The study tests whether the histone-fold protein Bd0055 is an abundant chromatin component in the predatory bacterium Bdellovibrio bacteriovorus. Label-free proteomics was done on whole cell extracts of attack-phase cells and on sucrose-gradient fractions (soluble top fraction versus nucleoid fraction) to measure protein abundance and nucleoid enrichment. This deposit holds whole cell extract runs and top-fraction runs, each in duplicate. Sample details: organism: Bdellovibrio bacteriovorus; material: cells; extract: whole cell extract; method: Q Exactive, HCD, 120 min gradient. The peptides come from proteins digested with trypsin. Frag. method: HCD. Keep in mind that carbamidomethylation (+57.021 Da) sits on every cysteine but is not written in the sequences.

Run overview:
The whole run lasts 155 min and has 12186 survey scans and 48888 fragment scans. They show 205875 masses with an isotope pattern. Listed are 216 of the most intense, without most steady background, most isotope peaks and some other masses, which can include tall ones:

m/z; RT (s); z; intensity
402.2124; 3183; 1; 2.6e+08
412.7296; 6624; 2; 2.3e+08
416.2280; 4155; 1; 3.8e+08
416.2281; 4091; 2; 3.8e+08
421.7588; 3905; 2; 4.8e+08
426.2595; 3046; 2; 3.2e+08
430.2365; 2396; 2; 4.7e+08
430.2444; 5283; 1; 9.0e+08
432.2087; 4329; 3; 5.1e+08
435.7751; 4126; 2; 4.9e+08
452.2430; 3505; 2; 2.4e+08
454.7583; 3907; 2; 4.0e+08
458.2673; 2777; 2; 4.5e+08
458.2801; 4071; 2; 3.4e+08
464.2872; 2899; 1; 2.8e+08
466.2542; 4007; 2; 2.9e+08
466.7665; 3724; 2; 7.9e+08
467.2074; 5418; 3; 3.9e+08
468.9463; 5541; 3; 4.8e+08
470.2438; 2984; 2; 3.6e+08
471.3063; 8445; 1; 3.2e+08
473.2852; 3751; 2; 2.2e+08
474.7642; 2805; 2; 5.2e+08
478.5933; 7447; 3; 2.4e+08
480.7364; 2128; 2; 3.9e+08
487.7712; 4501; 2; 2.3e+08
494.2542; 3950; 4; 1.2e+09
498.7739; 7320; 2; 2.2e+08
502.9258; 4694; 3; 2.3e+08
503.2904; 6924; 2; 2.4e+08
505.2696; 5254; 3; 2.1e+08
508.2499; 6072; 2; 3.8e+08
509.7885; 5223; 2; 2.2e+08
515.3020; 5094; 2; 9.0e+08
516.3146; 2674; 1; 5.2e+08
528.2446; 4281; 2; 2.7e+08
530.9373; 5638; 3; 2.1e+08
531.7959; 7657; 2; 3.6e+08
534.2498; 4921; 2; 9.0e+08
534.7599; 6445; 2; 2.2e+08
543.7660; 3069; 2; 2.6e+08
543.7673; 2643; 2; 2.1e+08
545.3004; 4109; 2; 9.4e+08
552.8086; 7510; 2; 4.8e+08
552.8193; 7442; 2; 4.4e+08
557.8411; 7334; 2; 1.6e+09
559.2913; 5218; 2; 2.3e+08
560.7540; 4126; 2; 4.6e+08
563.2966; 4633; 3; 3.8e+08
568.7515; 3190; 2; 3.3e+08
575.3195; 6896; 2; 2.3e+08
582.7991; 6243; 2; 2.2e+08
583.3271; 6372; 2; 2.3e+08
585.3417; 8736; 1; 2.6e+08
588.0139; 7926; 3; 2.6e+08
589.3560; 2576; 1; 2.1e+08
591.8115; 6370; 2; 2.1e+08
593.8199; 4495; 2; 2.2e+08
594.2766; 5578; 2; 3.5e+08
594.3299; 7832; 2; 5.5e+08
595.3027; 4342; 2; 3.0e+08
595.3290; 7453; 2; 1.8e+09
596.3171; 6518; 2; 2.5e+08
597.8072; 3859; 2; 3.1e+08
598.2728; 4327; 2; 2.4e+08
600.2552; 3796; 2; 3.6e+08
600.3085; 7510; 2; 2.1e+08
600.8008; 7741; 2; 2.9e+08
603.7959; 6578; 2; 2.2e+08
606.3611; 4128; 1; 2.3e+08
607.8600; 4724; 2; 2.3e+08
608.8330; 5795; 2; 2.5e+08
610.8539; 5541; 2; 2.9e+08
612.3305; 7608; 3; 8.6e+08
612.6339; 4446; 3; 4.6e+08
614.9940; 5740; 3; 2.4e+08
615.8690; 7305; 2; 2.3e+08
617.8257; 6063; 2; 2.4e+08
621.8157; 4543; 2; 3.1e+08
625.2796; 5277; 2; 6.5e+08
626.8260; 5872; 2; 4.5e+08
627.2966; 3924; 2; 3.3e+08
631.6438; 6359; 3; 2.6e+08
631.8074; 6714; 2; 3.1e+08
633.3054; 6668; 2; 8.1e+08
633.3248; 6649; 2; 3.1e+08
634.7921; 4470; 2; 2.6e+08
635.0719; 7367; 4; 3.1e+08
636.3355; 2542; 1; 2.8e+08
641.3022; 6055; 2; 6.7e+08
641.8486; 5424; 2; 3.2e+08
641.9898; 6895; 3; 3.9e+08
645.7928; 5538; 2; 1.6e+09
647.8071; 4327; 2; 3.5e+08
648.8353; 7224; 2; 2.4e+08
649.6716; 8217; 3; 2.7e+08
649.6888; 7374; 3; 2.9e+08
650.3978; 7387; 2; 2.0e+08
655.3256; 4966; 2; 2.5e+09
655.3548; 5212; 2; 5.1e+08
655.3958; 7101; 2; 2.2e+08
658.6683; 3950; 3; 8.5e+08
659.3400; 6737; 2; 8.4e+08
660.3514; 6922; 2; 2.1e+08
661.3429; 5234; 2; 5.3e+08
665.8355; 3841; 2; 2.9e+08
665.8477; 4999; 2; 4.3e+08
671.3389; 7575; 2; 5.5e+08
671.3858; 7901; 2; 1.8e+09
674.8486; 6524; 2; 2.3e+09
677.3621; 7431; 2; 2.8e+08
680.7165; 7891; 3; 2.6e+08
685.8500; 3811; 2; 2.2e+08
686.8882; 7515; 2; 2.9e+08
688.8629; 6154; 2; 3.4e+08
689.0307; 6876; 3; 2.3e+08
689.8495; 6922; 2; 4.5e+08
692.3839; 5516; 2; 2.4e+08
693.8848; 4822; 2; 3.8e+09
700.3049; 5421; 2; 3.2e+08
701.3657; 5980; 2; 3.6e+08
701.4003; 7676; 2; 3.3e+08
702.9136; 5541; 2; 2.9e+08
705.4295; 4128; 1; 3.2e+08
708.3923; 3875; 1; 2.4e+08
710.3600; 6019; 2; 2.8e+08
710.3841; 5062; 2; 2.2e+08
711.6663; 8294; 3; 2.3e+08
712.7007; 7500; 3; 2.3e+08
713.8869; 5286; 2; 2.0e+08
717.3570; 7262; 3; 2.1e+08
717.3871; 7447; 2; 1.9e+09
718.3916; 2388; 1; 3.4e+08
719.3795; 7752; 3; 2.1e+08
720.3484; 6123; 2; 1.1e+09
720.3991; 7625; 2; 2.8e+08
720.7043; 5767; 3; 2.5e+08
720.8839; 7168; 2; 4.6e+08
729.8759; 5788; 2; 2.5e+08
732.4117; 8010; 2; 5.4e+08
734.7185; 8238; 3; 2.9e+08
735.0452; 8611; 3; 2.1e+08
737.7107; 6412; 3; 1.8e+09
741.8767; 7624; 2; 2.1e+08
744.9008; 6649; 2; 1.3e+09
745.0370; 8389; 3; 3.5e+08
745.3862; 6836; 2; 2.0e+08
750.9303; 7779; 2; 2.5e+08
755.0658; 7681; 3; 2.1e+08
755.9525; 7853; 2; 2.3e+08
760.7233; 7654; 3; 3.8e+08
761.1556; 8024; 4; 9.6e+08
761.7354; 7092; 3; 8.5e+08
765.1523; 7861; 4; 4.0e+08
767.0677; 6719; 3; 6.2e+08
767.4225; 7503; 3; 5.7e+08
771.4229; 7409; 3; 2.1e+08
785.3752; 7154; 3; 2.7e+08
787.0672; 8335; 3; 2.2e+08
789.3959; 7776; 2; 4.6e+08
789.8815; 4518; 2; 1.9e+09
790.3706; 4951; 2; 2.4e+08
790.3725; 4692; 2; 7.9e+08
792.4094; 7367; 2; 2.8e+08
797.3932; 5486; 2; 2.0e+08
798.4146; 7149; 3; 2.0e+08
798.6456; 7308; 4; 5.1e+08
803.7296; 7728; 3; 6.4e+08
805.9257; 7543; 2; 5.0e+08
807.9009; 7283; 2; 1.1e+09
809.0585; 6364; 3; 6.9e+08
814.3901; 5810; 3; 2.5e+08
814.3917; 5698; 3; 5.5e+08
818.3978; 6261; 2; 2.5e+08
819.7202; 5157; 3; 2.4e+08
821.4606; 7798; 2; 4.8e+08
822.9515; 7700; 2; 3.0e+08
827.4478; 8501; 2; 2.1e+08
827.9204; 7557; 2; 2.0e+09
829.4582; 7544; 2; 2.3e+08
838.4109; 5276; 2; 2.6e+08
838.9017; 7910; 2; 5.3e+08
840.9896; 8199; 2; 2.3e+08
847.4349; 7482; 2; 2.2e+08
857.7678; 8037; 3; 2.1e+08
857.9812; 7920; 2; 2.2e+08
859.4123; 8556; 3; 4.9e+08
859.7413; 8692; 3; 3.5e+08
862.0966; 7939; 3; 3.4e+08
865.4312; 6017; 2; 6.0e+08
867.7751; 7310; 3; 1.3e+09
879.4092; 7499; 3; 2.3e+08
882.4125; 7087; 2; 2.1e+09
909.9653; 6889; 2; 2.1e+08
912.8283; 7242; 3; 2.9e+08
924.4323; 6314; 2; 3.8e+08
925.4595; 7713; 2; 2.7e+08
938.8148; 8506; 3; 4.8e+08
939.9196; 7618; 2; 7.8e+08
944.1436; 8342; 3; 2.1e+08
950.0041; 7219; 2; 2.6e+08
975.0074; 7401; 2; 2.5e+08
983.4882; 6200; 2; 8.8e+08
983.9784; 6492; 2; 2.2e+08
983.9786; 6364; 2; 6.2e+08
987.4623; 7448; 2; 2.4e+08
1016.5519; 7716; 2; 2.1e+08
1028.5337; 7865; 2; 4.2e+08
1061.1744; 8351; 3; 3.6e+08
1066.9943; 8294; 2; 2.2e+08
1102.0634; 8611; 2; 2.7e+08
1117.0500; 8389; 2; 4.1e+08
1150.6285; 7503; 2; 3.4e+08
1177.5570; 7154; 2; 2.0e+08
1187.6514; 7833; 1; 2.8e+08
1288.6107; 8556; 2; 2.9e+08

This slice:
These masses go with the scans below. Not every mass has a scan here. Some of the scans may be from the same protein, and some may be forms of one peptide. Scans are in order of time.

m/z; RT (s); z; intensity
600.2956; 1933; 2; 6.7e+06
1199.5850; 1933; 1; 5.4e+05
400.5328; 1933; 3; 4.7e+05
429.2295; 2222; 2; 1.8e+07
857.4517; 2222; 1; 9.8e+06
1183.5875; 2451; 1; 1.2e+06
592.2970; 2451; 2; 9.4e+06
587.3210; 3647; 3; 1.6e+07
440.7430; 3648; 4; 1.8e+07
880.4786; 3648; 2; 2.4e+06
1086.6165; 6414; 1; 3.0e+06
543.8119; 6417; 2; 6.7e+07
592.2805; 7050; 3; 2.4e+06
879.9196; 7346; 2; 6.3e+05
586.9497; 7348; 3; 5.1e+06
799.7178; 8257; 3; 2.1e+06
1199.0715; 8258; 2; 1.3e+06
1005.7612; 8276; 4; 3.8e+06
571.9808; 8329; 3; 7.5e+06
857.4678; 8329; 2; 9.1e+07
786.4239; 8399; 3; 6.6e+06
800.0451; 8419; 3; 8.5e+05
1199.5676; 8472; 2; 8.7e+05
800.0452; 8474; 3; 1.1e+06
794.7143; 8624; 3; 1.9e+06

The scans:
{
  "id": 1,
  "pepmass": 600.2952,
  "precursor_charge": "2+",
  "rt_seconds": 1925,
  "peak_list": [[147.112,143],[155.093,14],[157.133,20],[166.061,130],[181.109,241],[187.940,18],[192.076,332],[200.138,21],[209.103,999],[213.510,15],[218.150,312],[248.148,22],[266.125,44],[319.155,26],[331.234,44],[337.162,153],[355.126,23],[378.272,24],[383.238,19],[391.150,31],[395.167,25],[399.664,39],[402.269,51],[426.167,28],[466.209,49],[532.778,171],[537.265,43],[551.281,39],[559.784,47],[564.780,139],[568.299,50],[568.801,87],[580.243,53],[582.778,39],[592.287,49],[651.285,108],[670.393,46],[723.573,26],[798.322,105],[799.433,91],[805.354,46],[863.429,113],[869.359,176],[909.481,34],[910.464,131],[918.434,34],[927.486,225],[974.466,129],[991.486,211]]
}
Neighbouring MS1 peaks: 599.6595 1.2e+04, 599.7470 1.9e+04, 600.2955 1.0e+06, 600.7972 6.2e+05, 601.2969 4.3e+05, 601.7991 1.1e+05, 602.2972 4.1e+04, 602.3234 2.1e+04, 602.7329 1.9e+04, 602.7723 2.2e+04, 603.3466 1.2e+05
Ranking: {"AHQENAM(ox)AIAK": "99%"}
Peak labels: 147.112 (y1), 181.109 (a2), 200.138 (y2-H2O), 209.103 (b2), 218.150 (y2), 266.125 (internal-HQ), 331.234 (y3), 337.162 (b3), 391.150 (b7-NH3^2), 395.167 (internal-HQE), 399.664 (b7^2), 402.269 (y4), 466.209 (b4), 532.778 (y10-CH4SO^2), 564.780 (y10^2), 568.299 (precursor-CH4SO^2), 580.243 (b5), 651.285 (b6), 670.393 (y7-CH4SO), 798.322 (b7), 799.433 (y8-CH4SO), 805.354 (b8-CH4SO), 863.429 (y8), 869.359 (b8), 927.486 (y9-CH4SO), 974.466 (y9-NH3), 991.486 (y9)

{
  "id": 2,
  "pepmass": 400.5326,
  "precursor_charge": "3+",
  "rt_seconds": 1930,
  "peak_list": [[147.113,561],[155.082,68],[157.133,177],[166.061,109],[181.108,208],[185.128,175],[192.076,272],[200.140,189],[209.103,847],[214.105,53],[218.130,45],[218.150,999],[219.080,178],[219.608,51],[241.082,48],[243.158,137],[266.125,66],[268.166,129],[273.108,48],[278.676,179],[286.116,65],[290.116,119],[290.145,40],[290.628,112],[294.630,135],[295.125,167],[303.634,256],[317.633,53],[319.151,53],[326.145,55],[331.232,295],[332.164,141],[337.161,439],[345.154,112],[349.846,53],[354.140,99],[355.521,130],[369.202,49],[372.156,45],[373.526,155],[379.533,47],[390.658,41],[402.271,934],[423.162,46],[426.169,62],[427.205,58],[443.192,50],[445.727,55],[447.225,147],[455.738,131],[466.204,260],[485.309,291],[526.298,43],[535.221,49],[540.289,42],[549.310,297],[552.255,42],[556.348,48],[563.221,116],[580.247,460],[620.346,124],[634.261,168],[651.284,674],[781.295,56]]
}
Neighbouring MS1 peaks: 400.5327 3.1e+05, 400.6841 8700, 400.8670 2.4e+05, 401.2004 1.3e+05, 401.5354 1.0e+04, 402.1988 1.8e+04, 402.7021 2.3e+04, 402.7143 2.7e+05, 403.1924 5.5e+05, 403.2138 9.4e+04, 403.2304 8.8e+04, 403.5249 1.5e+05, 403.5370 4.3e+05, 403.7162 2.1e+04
The same neutral mass as scan 1, in a different charge state and at about the same time. The peaks in common include that scan's b3, b4, b5, b6, y1, y2, y3 and y4.
Ranking: {"AHQENAM(ox)AIAK": "99%"}
Peak labels: 147.113 (y1), 157.133 (internal-AI-CO), 181.108 (a2), 185.128 (internal-AI), 200.140 (y2-H2O), 209.103 (b2), 218.150 (y2), 219.080 (internal-AM(ox)), 266.125 (internal-HQ), 290.116 (internal-AM(ox)A), 290.628 (b5^2), 317.633 (b6-NH3^2), 319.151 (b3-H2O), 326.145 (b6^2), 331.232 (y3), 332.164 (internal-M(ox)AI), 337.161 (b3), 390.658 (b7-H2O^2), 402.271 (y4), 466.204 (b4), 485.309 (y5-CH4SO), 549.310 (y5), 552.255 (a5), 556.348 (y6-CH4SO), 563.221 (b5-NH3), 580.247 (b5), 620.346 (y6), 634.261 (b6-NH3), 651.284 (b6), 781.295 (b7-NH3)

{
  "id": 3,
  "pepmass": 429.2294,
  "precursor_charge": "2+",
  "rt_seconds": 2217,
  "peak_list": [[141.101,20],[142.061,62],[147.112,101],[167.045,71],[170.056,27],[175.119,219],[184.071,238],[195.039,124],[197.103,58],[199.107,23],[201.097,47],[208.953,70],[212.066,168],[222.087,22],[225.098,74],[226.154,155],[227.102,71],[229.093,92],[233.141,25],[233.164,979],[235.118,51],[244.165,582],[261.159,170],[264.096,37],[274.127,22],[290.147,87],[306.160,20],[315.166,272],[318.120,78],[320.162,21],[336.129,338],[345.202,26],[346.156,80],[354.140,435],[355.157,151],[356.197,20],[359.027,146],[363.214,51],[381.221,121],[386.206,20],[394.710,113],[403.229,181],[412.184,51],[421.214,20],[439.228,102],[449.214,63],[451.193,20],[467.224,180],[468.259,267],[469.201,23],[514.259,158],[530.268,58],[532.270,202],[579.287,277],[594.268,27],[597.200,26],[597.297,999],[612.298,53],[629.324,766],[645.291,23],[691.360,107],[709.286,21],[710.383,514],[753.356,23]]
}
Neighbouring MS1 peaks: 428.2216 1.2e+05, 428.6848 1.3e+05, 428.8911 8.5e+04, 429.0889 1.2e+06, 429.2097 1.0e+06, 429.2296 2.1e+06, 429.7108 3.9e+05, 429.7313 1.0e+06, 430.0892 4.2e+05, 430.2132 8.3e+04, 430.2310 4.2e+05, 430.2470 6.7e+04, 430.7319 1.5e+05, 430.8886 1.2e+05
Ranking: {"FLESHPK": "99%"}
Peak labels: 147.112 (y1), 197.103 (internal-SH-CO), 225.098 (internal-SH), 226.154 (y2-H2O), 233.164 (a2), 235.118 (internal-HP), 244.165 (y2), 261.159 (b2), 290.147 (y5-H2O^2), 336.129 (internal-ESH-H2O), 354.140 (internal-ESH), 363.214 (y3-H2O), 381.221 (y3), 451.193 (internal-ESHP), 467.224 (internal-LESH), 468.259 (y4), 579.287 (y5-H2O), 597.297 (y5), 710.383 (y6)

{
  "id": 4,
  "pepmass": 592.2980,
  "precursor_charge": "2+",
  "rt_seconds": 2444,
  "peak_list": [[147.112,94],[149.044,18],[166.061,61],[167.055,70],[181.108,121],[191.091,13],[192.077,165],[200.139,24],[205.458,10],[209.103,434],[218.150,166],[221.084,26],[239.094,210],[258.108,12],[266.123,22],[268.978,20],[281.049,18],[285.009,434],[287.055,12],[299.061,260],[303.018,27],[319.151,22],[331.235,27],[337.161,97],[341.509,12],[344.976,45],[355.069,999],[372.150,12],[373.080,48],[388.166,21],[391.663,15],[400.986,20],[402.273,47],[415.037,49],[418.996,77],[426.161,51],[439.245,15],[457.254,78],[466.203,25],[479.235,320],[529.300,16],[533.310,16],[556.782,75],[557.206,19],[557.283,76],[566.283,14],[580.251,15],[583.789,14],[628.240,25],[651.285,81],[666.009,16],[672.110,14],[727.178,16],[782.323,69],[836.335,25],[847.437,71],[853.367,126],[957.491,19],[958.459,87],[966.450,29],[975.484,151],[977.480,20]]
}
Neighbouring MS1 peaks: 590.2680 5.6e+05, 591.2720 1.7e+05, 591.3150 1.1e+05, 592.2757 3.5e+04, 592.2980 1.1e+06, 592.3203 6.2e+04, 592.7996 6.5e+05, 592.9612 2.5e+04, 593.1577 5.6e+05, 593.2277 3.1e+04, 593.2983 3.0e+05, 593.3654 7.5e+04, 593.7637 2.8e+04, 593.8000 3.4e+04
Relative to scan 1, the neutral mass is about 15.99 Da lighter. Recurring here: that scan's b3, b4, b5, b6, y1, y2, y3 and y4. Shifted by that mass, divided by the ion's charge: scan 1's b7 to 782.323, b7^2 to 391.663, b8 to 853.367, y8 to 847.437, y9 to 975.484.
Ranking: {"AHQENAMAIAK": "99%"}
Peak labels: 147.112 (y1), 181.108 (a2), 191.091 (b2-H2O), 200.139 (y2-H2O), 209.103 (b2), 218.150 (y2), 319.151 (b3-H2O), 331.235 (y3), 337.161 (b3), 372.150 (internal-QEN), 388.166 (internal-NAMA), 391.663 (b7^2), 402.273 (y4), 466.203 (b4), 533.310 (y5), 556.782 (y10^2), 557.283 (y10^2+i), 580.251 (b5), 583.789 (precursor-NH3^2), 651.285 (b6), 782.323 (b7), 836.335 (b8-NH3), 847.437 (y8), 853.367 (b8), 957.491 (y9-H2O), 958.459 (y9-NH3), 966.450 (b9), 975.484 (y9)

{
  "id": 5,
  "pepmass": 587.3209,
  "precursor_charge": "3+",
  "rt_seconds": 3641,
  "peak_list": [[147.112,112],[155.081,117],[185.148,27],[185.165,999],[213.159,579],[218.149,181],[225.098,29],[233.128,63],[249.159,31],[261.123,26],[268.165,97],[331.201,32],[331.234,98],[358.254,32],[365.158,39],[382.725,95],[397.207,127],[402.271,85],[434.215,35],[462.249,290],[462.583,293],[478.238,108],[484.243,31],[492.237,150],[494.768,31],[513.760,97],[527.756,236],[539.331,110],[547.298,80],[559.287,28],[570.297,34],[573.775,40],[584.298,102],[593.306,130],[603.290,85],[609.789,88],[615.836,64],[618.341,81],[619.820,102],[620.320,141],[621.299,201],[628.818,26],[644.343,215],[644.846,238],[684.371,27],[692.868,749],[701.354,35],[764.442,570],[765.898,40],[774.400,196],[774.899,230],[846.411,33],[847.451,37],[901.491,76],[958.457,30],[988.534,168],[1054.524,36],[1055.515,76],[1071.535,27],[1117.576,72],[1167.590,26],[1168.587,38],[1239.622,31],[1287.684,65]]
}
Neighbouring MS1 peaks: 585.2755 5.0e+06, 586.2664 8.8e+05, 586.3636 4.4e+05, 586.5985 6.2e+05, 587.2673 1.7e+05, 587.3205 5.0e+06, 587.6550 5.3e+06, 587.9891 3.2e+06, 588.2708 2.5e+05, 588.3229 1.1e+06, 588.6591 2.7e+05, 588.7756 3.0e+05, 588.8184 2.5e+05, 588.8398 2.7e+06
Ranking: {"VIYPGLESHPQHALAK": "99%"}
Peak labels: 147.112 (y1), 155.081 (internal-PG), 185.165 (a2), 213.159 (b2), 218.149 (y2), 225.098 (internal-SH), 233.128 (internal-YP-CO), 261.123 (internal-YP), 268.165 (internal-PGL), 331.234 (y3), 382.725 (y7^2), 397.207 (internal-PGLE), 402.271 (y4), 434.215 (internal-PQHA), 462.249 (y13^3), 462.583 (y13^3+i), 484.243 (internal-PGLES), 494.768 (y9^2), 539.331 (y5), 547.298 (internal-PQHAL), 559.287 (y10^2), 615.836 (y11^2), 618.341 (internal-PQHALA), 621.299 (internal-PGLESH), 644.343 (y12^2), 644.846 (y12^2+i), 692.868 (y13^2), 764.442 (y7), 765.898 (y14-NH3^2), 774.400 (y14^2), 774.899 (y14^2+i), 901.491 (y8), 988.534 (y9), 1117.576 (y10), 1287.684 (y12)

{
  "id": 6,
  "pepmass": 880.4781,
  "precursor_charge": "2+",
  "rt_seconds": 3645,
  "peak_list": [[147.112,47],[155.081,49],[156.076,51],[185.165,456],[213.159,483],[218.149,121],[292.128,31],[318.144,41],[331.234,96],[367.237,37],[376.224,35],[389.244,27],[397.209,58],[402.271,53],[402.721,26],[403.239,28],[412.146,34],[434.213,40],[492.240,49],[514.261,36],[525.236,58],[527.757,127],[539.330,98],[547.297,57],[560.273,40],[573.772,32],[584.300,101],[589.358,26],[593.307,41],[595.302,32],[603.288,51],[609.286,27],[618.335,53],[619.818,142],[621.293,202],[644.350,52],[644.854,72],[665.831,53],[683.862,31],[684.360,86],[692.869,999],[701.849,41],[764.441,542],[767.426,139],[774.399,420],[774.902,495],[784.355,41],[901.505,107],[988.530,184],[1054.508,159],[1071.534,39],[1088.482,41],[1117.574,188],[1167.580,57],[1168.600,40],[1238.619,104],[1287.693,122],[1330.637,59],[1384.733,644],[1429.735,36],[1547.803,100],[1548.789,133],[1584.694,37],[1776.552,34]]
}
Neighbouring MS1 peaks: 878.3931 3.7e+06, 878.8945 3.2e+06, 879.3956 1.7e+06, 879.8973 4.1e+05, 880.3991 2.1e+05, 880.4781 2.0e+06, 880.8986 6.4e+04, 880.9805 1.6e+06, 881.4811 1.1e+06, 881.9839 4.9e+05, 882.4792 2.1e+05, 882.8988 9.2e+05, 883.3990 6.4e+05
Same neutral mass as scan 5, at another charge and at about the same time. The peaks in common include scan 5's y7, y8, y9, y10, y12, y12^2, y13^2 and y14^2.
Ranking: {"VIYPGLESHPQHALAK": "99%"}
Peak labels: 147.112 (y1), 155.081 (internal-PG), 185.165 (a2), 213.159 (b2), 218.149 (y2), 318.144 (internal-YPG), 331.234 (y3), 376.224 (b3), 397.209 (internal-PGLE), 402.271 (y4), 434.213 (internal-PQHA), 539.330 (y5), 547.297 (b10^2), 618.335 (internal-PQHALA), 644.350 (y12^2), 644.854 (y12^2+i), 683.862 (y13-H2O^2), 684.360 (y13-NH3^2), 692.869 (y13^2), 764.441 (y7), 774.399 (y14^2), 774.902 (y14^2+i), 901.505 (y8), 988.530 (y9), 1117.574 (y10), 1287.693 (y12), 1384.733 (y13), 1429.735 (b13), 1547.803 (y14)

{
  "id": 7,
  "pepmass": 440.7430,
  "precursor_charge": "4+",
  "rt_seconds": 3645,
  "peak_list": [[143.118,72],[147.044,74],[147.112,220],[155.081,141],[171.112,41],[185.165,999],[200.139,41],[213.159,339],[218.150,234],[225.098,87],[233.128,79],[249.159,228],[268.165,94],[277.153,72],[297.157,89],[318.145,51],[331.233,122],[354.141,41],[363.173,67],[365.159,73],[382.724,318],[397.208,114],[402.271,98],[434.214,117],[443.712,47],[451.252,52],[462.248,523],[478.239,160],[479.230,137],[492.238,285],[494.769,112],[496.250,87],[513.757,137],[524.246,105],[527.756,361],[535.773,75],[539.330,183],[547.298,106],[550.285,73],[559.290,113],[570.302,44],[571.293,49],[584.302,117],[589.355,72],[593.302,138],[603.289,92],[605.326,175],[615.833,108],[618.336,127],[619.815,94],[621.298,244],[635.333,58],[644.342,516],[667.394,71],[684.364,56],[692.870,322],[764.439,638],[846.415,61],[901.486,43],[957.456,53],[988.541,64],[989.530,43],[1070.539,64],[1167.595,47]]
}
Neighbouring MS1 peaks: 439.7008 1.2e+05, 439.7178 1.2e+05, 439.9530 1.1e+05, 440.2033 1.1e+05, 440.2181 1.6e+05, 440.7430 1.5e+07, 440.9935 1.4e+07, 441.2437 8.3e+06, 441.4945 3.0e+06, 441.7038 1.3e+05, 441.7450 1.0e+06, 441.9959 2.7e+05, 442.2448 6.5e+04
The same neutral mass as scan 6, at another charge and at about the same time. Shared peaks include that scan's y1, y2, y3, y4, y5, y7, y12^2 and y13^2.
Ranking: {"VIYPGLESHPQHALAK": "99%"}
Peak labels: 143.118 (internal-GL-CO), 147.112 (y1), 155.081 (internal-PG), 171.112 (internal-GL), 185.165 (a2), 200.139 (y2-H2O), 213.159 (b2), 218.150 (y2), 225.098 (internal-SH), 249.159 (internal-IY-CO), 268.165 (internal-PGL), 277.153 (internal-IY), 318.145 (internal-YPG), 331.233 (y3), 354.141 (internal-ESH), 382.724 (y7^2), 397.208 (internal-PGLE), 402.271 (y4), 434.214 (internal-PQHA), 451.252 (y8^2), 462.248 (y13^3), 494.769 (y9^2), 539.330 (y5), 547.298 (internal-PQHAL), 550.285 (y10-H2O^2), 559.290 (y10^2), 615.833 (y11^2), 618.336 (internal-PQHALA), 621.298 (internal-PGLESH), 635.333 (y12-H2O^2), 644.342 (y12^2), 667.394 (y6), 692.870 (y13^2), 764.439 (y7)

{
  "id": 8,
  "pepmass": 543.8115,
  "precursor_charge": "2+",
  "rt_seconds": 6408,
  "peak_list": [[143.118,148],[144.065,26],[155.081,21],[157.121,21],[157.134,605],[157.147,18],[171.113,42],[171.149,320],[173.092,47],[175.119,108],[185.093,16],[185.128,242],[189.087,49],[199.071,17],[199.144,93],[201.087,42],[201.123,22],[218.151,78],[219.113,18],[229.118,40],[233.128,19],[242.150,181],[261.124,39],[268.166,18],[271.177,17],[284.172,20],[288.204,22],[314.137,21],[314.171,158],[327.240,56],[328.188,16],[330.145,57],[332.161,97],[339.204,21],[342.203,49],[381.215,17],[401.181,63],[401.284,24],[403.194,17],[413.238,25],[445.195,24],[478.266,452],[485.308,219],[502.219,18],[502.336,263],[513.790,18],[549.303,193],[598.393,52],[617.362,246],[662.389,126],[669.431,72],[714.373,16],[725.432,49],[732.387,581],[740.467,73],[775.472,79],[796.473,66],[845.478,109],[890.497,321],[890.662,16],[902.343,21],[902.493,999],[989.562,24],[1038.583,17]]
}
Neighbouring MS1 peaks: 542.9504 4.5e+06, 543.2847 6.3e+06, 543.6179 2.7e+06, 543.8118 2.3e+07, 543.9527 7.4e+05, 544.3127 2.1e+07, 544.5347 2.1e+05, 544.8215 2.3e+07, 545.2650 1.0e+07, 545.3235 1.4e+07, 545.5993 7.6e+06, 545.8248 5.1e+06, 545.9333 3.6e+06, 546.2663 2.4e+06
Ranking: {"ALGIDDTLIR": "99%"}
Peak labels: 143.118 (internal-LG-CO), 157.134 (a2), 171.113 (internal-LG), 175.119 (y1), 185.128 (b2), 201.123 (internal-ID-CO), 229.118 (internal-ID), 242.150 (b3), 271.177 (y2-NH3), 288.204 (y2), 401.284 (y3), 445.195 (internal-IDDT), 485.308 (y4-NH3), 502.336 (y4), 617.362 (y5), 714.373 (y6-H2O), 732.387 (y6), 845.478 (y7), 902.493 (y8)

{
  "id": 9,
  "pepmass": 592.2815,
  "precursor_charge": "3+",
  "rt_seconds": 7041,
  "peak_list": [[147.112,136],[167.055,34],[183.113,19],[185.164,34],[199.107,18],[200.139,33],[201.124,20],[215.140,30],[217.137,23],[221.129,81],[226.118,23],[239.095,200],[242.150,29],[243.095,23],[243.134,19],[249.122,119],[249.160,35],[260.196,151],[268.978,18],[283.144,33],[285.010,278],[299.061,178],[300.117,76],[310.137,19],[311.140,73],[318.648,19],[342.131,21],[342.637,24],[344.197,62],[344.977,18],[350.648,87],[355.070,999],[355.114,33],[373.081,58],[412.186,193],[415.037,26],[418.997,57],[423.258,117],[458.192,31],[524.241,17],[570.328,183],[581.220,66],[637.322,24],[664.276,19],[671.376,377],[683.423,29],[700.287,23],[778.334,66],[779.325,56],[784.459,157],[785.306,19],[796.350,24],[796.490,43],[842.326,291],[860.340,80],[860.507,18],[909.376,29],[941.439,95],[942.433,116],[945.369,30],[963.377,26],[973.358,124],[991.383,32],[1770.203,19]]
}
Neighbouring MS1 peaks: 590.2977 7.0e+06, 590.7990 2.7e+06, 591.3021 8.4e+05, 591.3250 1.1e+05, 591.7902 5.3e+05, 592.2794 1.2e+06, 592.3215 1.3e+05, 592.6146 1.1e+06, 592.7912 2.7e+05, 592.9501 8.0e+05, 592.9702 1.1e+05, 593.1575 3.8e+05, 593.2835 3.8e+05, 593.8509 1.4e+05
Ranking: {"EQM(ox)HGFGGMITFYIK": "99%"}
Peak labels: 147.112 (y1), 260.196 (y2), 300.117 (b5^2), 412.186 (internal-TFY), 423.258 (y3), 570.328 (y4), 581.220 (b5-H2O), 671.376 (y5), 784.459 (y6), 785.306 (b7-H2O), 842.326 (b8-H2O), 860.340 (b8), 963.377 (a9), 973.358 (b9-H2O), 991.383 (b9)

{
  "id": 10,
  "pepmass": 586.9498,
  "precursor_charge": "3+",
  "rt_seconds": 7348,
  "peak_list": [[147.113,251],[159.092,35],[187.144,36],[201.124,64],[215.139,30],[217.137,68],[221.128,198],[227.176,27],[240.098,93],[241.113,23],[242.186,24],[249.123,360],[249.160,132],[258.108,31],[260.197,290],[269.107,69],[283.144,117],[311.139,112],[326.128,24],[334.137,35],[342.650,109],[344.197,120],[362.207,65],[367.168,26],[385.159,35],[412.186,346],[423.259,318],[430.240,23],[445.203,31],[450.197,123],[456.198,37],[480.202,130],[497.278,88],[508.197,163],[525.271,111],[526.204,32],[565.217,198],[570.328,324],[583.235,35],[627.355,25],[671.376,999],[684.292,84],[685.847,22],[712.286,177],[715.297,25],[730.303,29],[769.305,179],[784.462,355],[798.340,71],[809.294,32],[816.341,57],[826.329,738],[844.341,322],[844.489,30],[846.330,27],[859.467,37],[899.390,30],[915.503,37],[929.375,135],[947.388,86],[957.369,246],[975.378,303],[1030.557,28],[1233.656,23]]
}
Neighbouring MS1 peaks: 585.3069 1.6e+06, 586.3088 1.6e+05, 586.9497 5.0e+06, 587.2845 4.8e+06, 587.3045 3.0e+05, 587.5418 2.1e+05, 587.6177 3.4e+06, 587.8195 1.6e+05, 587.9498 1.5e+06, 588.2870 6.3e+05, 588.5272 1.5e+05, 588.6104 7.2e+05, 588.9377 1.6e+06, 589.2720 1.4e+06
Compared with scan 9, this peptide measures about 16.00 Da lighter. Recurring here: that scan's y1, y2, y3, y4, y5 and y6. Shifted by that mass: that scan's b8 to 844.341, b9 to 975.378.
Ranking: {"EQMHGFGGMITFYIK": "99%"}
Peak labels: 147.113 (y1), 187.144 (internal-IT-CO), 215.139 (internal-IT), 221.128 (internal-TF-CO), 240.098 (b2-H2O), 241.113 (internal-MH-CO), 242.186 (y2-H2O), 249.123 (internal-TF), 258.108 (b2), 260.197 (y2), 269.107 (internal-MH), 283.144 (internal-FY-CO), 311.139 (internal-FY), 326.128 (internal-MHG), 344.197 (internal-ITF-H2O), 362.207 (internal-ITF), 385.159 (b7-H2O^2), 412.186 (internal-TFY), 423.259 (y3), 508.197 (b4-H2O), 525.271 (internal-ITFY), 526.204 (b4), 565.217 (b5-H2O), 570.328 (y4), 583.235 (b5), 671.376 (y5), 685.847 (y12^2), 712.286 (b6-H2O), 730.303 (b6), 769.305 (b7-H2O), 784.462 (y6), 816.341 (a8), 826.329 (b8-H2O), 844.341 (b8), 915.503 (y7), 947.388 (a9), 957.369 (b9-H2O), 975.378 (b9)

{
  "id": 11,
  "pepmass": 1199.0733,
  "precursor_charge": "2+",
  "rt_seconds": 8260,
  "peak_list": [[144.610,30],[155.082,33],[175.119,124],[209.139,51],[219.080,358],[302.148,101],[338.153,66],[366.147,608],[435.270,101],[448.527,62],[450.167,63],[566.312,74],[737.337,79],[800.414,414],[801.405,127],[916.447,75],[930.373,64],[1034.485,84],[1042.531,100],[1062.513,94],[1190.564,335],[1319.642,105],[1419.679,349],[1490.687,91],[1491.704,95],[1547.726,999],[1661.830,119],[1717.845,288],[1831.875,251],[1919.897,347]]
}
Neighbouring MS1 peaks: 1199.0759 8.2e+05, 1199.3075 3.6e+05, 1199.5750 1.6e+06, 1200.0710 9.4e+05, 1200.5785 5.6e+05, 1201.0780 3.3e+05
Ranking: {"M(ox)AFLSNGIGATQGAFDSFMFLR": "99%"}
Peak labels: 155.082 (b2-CH4SO), 175.119 (y1), 219.080 (b2), 302.148 (b3-CH4SO), 338.153 (a3), 366.147 (b3), 435.270 (y3), 566.312 (y4), 737.337 (b7), 800.414 (y6), 916.447 (y17^2), 1062.513 (y8), 1190.564 (y10), 1419.679 (y12), 1490.687 (y13), 1547.726 (y14), 1717.845 (y16), 1831.875 (y17)

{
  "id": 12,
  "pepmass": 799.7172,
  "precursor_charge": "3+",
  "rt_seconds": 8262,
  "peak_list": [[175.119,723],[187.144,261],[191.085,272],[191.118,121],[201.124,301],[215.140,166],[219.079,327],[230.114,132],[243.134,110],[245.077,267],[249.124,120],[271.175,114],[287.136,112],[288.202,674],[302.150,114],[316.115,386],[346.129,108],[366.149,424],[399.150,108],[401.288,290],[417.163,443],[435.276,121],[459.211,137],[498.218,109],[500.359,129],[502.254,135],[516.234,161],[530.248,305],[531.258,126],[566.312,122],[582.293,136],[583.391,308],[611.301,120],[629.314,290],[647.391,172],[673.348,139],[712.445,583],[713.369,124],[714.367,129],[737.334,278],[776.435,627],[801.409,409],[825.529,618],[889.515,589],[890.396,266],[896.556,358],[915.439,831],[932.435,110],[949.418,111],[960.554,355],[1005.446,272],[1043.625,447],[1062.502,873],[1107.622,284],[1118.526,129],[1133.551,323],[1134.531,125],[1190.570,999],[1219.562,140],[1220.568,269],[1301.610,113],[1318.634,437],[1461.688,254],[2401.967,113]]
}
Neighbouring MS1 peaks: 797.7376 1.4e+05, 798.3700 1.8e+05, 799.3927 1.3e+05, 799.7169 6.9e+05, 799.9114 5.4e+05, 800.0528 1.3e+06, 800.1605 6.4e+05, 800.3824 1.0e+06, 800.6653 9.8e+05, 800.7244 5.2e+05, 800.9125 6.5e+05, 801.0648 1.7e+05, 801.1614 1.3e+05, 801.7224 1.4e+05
The same neutral mass as scan 11, at another charge and at about the same time. Recurring here: that scan's b2, b3, b7, y1, y3, y4, y8 and y10.
Ranking: {"M(ox)AFLSNGIGATQGAFDSFMFLR": "99%"}
Peak labels: 175.119 (y1), 191.085 (a2), 219.079 (b2), 230.114 (internal-GAT), 271.175 (y2-NH3), 287.136 (internal-TQG), 288.202 (y2), 302.150 (b3-CH4SO), 366.149 (b3), 435.276 (y3), 566.312 (y4), 713.369 (y5), 737.334 (b7), 890.396 (b9-NH3), 915.439 (y7), 1062.502 (y8), 1133.551 (y9), 1190.570 (y10), 1301.610 (y11-NH3), 1318.634 (y11)

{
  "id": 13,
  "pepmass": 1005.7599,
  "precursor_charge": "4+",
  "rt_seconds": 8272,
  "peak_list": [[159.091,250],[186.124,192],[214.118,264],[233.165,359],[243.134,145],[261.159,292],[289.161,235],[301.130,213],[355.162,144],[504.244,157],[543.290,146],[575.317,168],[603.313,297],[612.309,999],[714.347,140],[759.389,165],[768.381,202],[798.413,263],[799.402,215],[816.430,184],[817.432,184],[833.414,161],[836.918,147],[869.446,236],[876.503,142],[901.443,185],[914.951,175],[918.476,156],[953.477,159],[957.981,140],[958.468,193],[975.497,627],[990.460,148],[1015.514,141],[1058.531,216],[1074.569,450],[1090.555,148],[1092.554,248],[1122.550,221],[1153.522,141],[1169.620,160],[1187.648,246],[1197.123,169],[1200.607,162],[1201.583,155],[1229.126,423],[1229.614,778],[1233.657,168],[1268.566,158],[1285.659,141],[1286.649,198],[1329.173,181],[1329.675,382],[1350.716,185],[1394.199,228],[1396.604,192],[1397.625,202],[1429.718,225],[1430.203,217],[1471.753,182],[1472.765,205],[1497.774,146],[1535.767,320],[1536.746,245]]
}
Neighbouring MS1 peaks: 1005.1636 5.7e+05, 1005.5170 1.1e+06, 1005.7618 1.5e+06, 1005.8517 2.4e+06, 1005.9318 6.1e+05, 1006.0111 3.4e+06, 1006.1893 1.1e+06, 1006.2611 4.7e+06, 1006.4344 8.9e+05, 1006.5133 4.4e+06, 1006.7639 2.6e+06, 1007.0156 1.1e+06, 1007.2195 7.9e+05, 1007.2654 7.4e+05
Ranking: {"FLENVNVFSLAESLGGVESLIEHPAIM(ox)THASVPPENR": "90%"}
Peak labels: 214.118 (internal-GGV), 233.165 (a2), 261.159 (b2), 289.161 (y2), 504.244 (b4), 575.317 (a5), 603.313 (b5), 612.309 (y5), 759.389 (y14-H2O^2), 768.381 (y14^2), 798.413 (y7), 799.402 (b7-NH3), 816.430 (b7), 817.432 (b7+i), 836.918 (y15^2), 869.446 (y8), 901.443 (y16^2), 957.981 (y17^2), 1090.555 (y20-CH4SO^2), 1122.550 (y20^2), 1197.123 (y23-CH4SO^2), 1200.607 (y22^2), 1229.126 (y23^2), 1285.659 (y24^2), 1329.173 (y25^2), 1329.675 (y25^2+i), 1535.767 (y14)

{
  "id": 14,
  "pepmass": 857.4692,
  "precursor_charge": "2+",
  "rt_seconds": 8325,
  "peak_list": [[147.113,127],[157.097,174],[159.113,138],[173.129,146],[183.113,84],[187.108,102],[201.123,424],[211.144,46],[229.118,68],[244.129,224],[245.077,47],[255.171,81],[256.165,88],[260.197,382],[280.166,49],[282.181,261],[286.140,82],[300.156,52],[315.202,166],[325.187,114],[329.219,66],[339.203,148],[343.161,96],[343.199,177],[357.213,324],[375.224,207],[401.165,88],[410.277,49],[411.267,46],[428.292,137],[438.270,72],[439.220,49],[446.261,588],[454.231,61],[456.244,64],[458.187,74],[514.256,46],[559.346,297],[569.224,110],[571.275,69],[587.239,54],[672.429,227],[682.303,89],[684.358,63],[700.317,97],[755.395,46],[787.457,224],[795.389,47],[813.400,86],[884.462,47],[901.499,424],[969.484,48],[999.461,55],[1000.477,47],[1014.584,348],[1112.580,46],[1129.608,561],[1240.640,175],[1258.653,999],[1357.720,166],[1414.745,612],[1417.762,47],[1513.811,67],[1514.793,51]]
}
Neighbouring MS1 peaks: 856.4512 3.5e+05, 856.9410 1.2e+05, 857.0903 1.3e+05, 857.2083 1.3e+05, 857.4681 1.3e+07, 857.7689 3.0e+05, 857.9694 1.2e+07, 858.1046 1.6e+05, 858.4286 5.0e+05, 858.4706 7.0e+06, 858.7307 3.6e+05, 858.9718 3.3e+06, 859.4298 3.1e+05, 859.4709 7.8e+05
Ranking: {"LSVGVEDLNDLIADLK": "99%"}
Peak labels: 147.113 (y1), 157.097 (internal-VG), 159.113 (internal-SV-CO), 173.129 (a2), 183.113 (b2-H2O), 187.108 (internal-SV), 201.123 (b2), 229.118 (internal-VE), 244.129 (internal-SVG), 245.077 (internal-ED), 256.165 (internal-VGV), 260.197 (y2), 282.181 (b3-H2O), 286.140 (internal-GVE), 300.156 (internal-IAD), 329.219 (a4), 339.203 (b4-H2O), 343.161 (internal-DLN), 343.199 (internal-SVGV), 357.213 (b4), 375.224 (y3), 401.165 (internal-GVED), 438.270 (b5-H2O), 446.261 (y4), 456.244 (internal-LNDL), 458.187 (internal-DLND), 559.346 (y5), 672.429 (y6), 787.457 (y7), 901.499 (y8), 1014.584 (y9), 1112.580 (y10-NH3), 1129.608 (y10), 1240.640 (y11-H2O), 1258.653 (y11), 1357.720 (y12), 1414.745 (y13), 1513.811 (y14)

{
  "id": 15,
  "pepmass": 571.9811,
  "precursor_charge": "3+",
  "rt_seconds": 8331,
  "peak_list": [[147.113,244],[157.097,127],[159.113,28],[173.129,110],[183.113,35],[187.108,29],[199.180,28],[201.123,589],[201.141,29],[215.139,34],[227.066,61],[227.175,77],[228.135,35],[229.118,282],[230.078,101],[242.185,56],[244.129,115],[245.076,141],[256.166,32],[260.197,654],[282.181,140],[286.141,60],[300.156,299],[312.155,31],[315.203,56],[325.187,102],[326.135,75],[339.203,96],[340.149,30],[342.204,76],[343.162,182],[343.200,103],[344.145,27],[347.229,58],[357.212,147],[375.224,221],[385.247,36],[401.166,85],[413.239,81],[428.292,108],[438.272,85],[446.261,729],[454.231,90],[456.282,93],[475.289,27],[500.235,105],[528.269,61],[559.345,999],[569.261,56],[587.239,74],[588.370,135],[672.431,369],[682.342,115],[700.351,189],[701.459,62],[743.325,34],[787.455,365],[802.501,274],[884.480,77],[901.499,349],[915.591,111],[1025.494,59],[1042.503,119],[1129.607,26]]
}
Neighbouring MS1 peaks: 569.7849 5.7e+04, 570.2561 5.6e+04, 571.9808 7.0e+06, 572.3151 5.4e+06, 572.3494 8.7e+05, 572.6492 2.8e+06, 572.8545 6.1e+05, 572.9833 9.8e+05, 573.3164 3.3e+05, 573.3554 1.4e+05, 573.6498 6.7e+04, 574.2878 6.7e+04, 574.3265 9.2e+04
The same neutral mass as scan 14, at another charge and at about the same time. Recurring here: scan 14's y2, y3, y4, y5, y6, y7, y8 and y10.
Ranking: {"LSVGVEDLNDLIADLK": "99%"}
Peak labels: 147.113 (y1), 157.097 (internal-VG), 159.113 (internal-SV-CO), 173.129 (a2), 183.113 (b2-H2O), 187.108 (internal-SV), 199.180 (internal-LI-CO), 201.123 (b2), 227.066 (internal-ED-H2O), 227.175 (internal-LI), 228.135 (internal-LN), 230.078 (internal-ND), 242.185 (y2-H2O), 244.129 (internal-SVG), 245.076 (internal-ED), 256.166 (internal-VGV), 260.197 (y2), 282.181 (b3-H2O), 286.141 (internal-GVE), 300.156 (internal-IAD), 326.135 (internal-VED-H2O), 339.203 (b4-H2O), 343.162 (internal-DLN), 343.200 (internal-SVGV), 344.145 (internal-VED), 357.212 (b4), 375.224 (y3), 401.166 (internal-GVED), 413.239 (internal-DLIA), 438.272 (b5-H2O), 446.261 (y4), 456.282 (b5), 559.345 (y5), 672.431 (y6), 682.342 (b7-H2O), 700.351 (b7), 787.455 (y7), 884.480 (y8-NH3), 901.499 (y8), 1042.503 (b10), 1129.607 (y10)
Probably co-isolated: DLITILQSIK, charge 2, m/z 572.35; its peaks: 229.118 (b2), 342.204 (b3), 347.229 (y3), 475.289 (y4), 588.370 (y5), 701.459 (y6), 802.501 (y7), 915.591 (y8)

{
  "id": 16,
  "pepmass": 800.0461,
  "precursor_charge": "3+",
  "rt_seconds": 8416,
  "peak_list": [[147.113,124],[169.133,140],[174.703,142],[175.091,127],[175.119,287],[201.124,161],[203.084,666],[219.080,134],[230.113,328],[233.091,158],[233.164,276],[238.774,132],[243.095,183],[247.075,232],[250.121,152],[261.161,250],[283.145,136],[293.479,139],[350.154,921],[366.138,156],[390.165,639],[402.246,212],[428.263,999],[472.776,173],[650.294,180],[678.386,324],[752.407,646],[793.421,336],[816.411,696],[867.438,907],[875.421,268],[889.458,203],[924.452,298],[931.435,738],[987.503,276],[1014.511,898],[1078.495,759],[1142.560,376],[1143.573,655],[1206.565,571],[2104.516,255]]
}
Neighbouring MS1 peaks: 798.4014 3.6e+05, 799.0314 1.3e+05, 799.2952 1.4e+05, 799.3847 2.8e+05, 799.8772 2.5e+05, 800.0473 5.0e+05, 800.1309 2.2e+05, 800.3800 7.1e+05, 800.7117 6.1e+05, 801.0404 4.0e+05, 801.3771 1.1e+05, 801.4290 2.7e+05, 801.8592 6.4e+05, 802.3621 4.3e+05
Ranking: {"MAFLSN(deam)GIGATQGAFDSFM(ox)FLR": "85%", "none of these": "15%"}
Peak labels: 175.091 (a2), 175.119 (y1), 203.084 (b2), 230.113 (internal-GAT), 283.145 (y4-NH3^2), 350.154 (b3), 752.407 (y6-CH4SO), 816.411 (y6), 867.438 (y7-CH4SO), 931.435 (y7), 1014.511 (y8-CH4SO), 1078.495 (y8), 1142.560 (y10-CH4SO), 1206.565 (y10)

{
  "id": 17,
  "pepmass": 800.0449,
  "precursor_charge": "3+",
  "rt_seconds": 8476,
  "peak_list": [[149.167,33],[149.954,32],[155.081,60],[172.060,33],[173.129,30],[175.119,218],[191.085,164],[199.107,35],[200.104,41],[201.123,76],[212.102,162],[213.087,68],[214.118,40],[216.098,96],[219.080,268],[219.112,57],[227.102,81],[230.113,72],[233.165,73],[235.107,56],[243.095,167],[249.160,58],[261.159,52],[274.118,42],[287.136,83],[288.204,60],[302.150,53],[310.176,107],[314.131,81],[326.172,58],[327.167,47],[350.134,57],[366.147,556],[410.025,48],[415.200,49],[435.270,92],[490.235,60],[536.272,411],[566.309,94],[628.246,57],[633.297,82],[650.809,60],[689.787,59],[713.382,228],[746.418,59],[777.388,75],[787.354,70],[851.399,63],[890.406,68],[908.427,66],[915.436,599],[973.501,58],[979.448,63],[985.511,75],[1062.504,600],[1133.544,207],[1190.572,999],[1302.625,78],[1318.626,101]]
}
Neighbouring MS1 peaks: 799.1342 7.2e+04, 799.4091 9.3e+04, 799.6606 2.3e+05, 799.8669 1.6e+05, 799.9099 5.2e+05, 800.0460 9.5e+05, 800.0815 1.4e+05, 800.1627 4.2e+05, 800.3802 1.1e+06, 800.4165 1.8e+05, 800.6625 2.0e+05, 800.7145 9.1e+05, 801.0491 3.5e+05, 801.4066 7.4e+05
Compared with scan 11, this peptide measures about 0.98 Da heavier. The peaks in common include scan 11's b2, b3, y1, y3, y4, y8 and y10.
Ranking: {"M(ox)AFLSN(deam)GIGATQGAFDSFMFLR": "95%"}
Peak labels: 155.081 (b2-CH4SO), 173.129 (internal-LS-CO), 175.119 (y1), 191.085 (a2), 201.123 (internal-LS), 212.102 (internal-TQ-H2O), 219.080 (b2), 219.112 (internal-AF), 230.113 (internal-TQ), 233.165 (internal-FL-CO), 235.107 (internal-SF), 261.159 (internal-FL), 287.136 (internal-TQG), 288.204 (y2), 302.150 (b3-CH4SO), 350.134 (internal-FDS), 366.147 (b3), 435.270 (y3), 566.309 (y4), 650.809 (y11-H2O^2), 713.382 (y5), 851.399 (b8), 890.406 (b9-H2O), 908.427 (b9), 915.436 (y7), 979.448 (b10), 1062.504 (y8), 1133.544 (y9), 1190.572 (y10), 1318.626 (y11)

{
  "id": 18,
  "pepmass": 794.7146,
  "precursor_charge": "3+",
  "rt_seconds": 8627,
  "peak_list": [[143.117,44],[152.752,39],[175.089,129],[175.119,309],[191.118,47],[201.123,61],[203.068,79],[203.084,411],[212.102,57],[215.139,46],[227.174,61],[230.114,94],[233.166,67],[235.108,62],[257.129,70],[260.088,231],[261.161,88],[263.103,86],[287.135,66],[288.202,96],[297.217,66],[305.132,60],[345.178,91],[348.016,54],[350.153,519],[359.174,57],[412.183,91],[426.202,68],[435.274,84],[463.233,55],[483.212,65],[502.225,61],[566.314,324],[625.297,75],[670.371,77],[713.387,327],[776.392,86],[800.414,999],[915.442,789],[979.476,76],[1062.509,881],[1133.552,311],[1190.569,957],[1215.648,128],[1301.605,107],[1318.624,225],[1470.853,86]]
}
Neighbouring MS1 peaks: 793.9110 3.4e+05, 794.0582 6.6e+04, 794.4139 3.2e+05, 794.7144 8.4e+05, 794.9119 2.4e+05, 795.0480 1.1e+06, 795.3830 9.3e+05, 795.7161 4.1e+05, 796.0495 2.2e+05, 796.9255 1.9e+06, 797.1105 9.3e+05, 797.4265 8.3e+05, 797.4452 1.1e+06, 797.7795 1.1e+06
Compared with scan 17, the neutral mass is about 15.99 Da lighter. Shared peaks include scan 17's y3, y4, y5, y7, y8, y9, y10 and y11. Moved by the same mass: that scan's b2 to 203.084, b3 to 350.153.
Ranking: {"MAFLSN(deam)GIGATQGAFDSFMFLR": "90%"}
Peak labels: 175.089 (a2), 175.119 (y1), 201.123 (internal-LS), 203.068 (internal-SN(deam)), 203.084 (b2), 212.102 (internal-TQ-H2O), 230.114 (internal-TQ), 233.166 (internal-FL-CO), 235.108 (internal-SF), 260.088 (internal-SN(deam)G), 261.161 (internal-FL), 263.103 (internal-FD), 287.135 (internal-TQG), 288.202 (y2), 350.153 (b3), 435.274 (y3), 463.233 (b4), 566.314 (y4), 713.387 (y5), 800.414 (y6), 915.442 (y7), 1062.509 (y8), 1133.552 (y9), 1190.569 (y10), 1301.605 (y11-NH3), 1318.624 (y11)

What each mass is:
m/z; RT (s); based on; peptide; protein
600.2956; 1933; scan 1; AHQENAM(ox)AIAK; metB
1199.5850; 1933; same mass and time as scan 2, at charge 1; AHQENAM(ox)AIAK; metB
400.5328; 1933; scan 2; AHQENAM(ox)AIAK; metB
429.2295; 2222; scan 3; FLESHPK; metB
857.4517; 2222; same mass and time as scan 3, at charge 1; FLESHPK; metB
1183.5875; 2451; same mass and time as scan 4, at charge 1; AHQENAMAIAK; metB
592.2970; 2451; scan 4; AHQENAMAIAK; metB
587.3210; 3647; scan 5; VIYPGLESHPQHALAK; metB
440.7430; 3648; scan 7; VIYPGLESHPQHALAK; metB
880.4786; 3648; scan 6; VIYPGLESHPQHALAK; metB
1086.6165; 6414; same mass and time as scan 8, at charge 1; ALGIDDTLIR; metB
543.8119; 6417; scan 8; ALGIDDTLIR; metB
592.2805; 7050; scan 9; EQM(ox)HGFGGMITFYIK; metB
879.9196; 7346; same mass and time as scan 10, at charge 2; EQMHGFGGMITFYIK; metB
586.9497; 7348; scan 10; EQMHGFGGMITFYIK; metB
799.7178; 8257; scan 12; M(ox)AFLSNGIGATQGAFDSFMFLR; metB
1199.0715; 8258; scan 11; M(ox)AFLSNGIGATQGAFDSFMFLR; metB
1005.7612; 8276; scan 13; FLENVNVFSLAESLGGVESLIEHPAIM(ox)THASVPPENR; metB
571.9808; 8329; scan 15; LSVGVEDLNDLIADLK; metB
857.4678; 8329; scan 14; LSVGVEDLNDLIADLK; metB
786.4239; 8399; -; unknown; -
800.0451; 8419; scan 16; MAFLSN(deam)GIGATQGAFDSFM(ox)FLR; metB
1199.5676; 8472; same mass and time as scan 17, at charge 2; M(ox)AFLSN(deam)GIGATQGAFDSFMFLR; metB
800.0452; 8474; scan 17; M(ox)AFLSN(deam)GIGATQGAFDSFMFLR; metB
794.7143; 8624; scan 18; MAFLSN(deam)GIGATQGAFDSFMFLR; metB

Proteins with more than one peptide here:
- Scans 1, 2, 3, 4, 5, 6, 7, 8, 9, 10, 11, 12, 13, 14, 15, 16, 17 and 18: 8 peptides of Cystathionine gamma-lyase (metB, Q6MGX4). These scans cover residues 226-247, 258-275, 279-309, 318-354 and 356-381 of its 387 residues.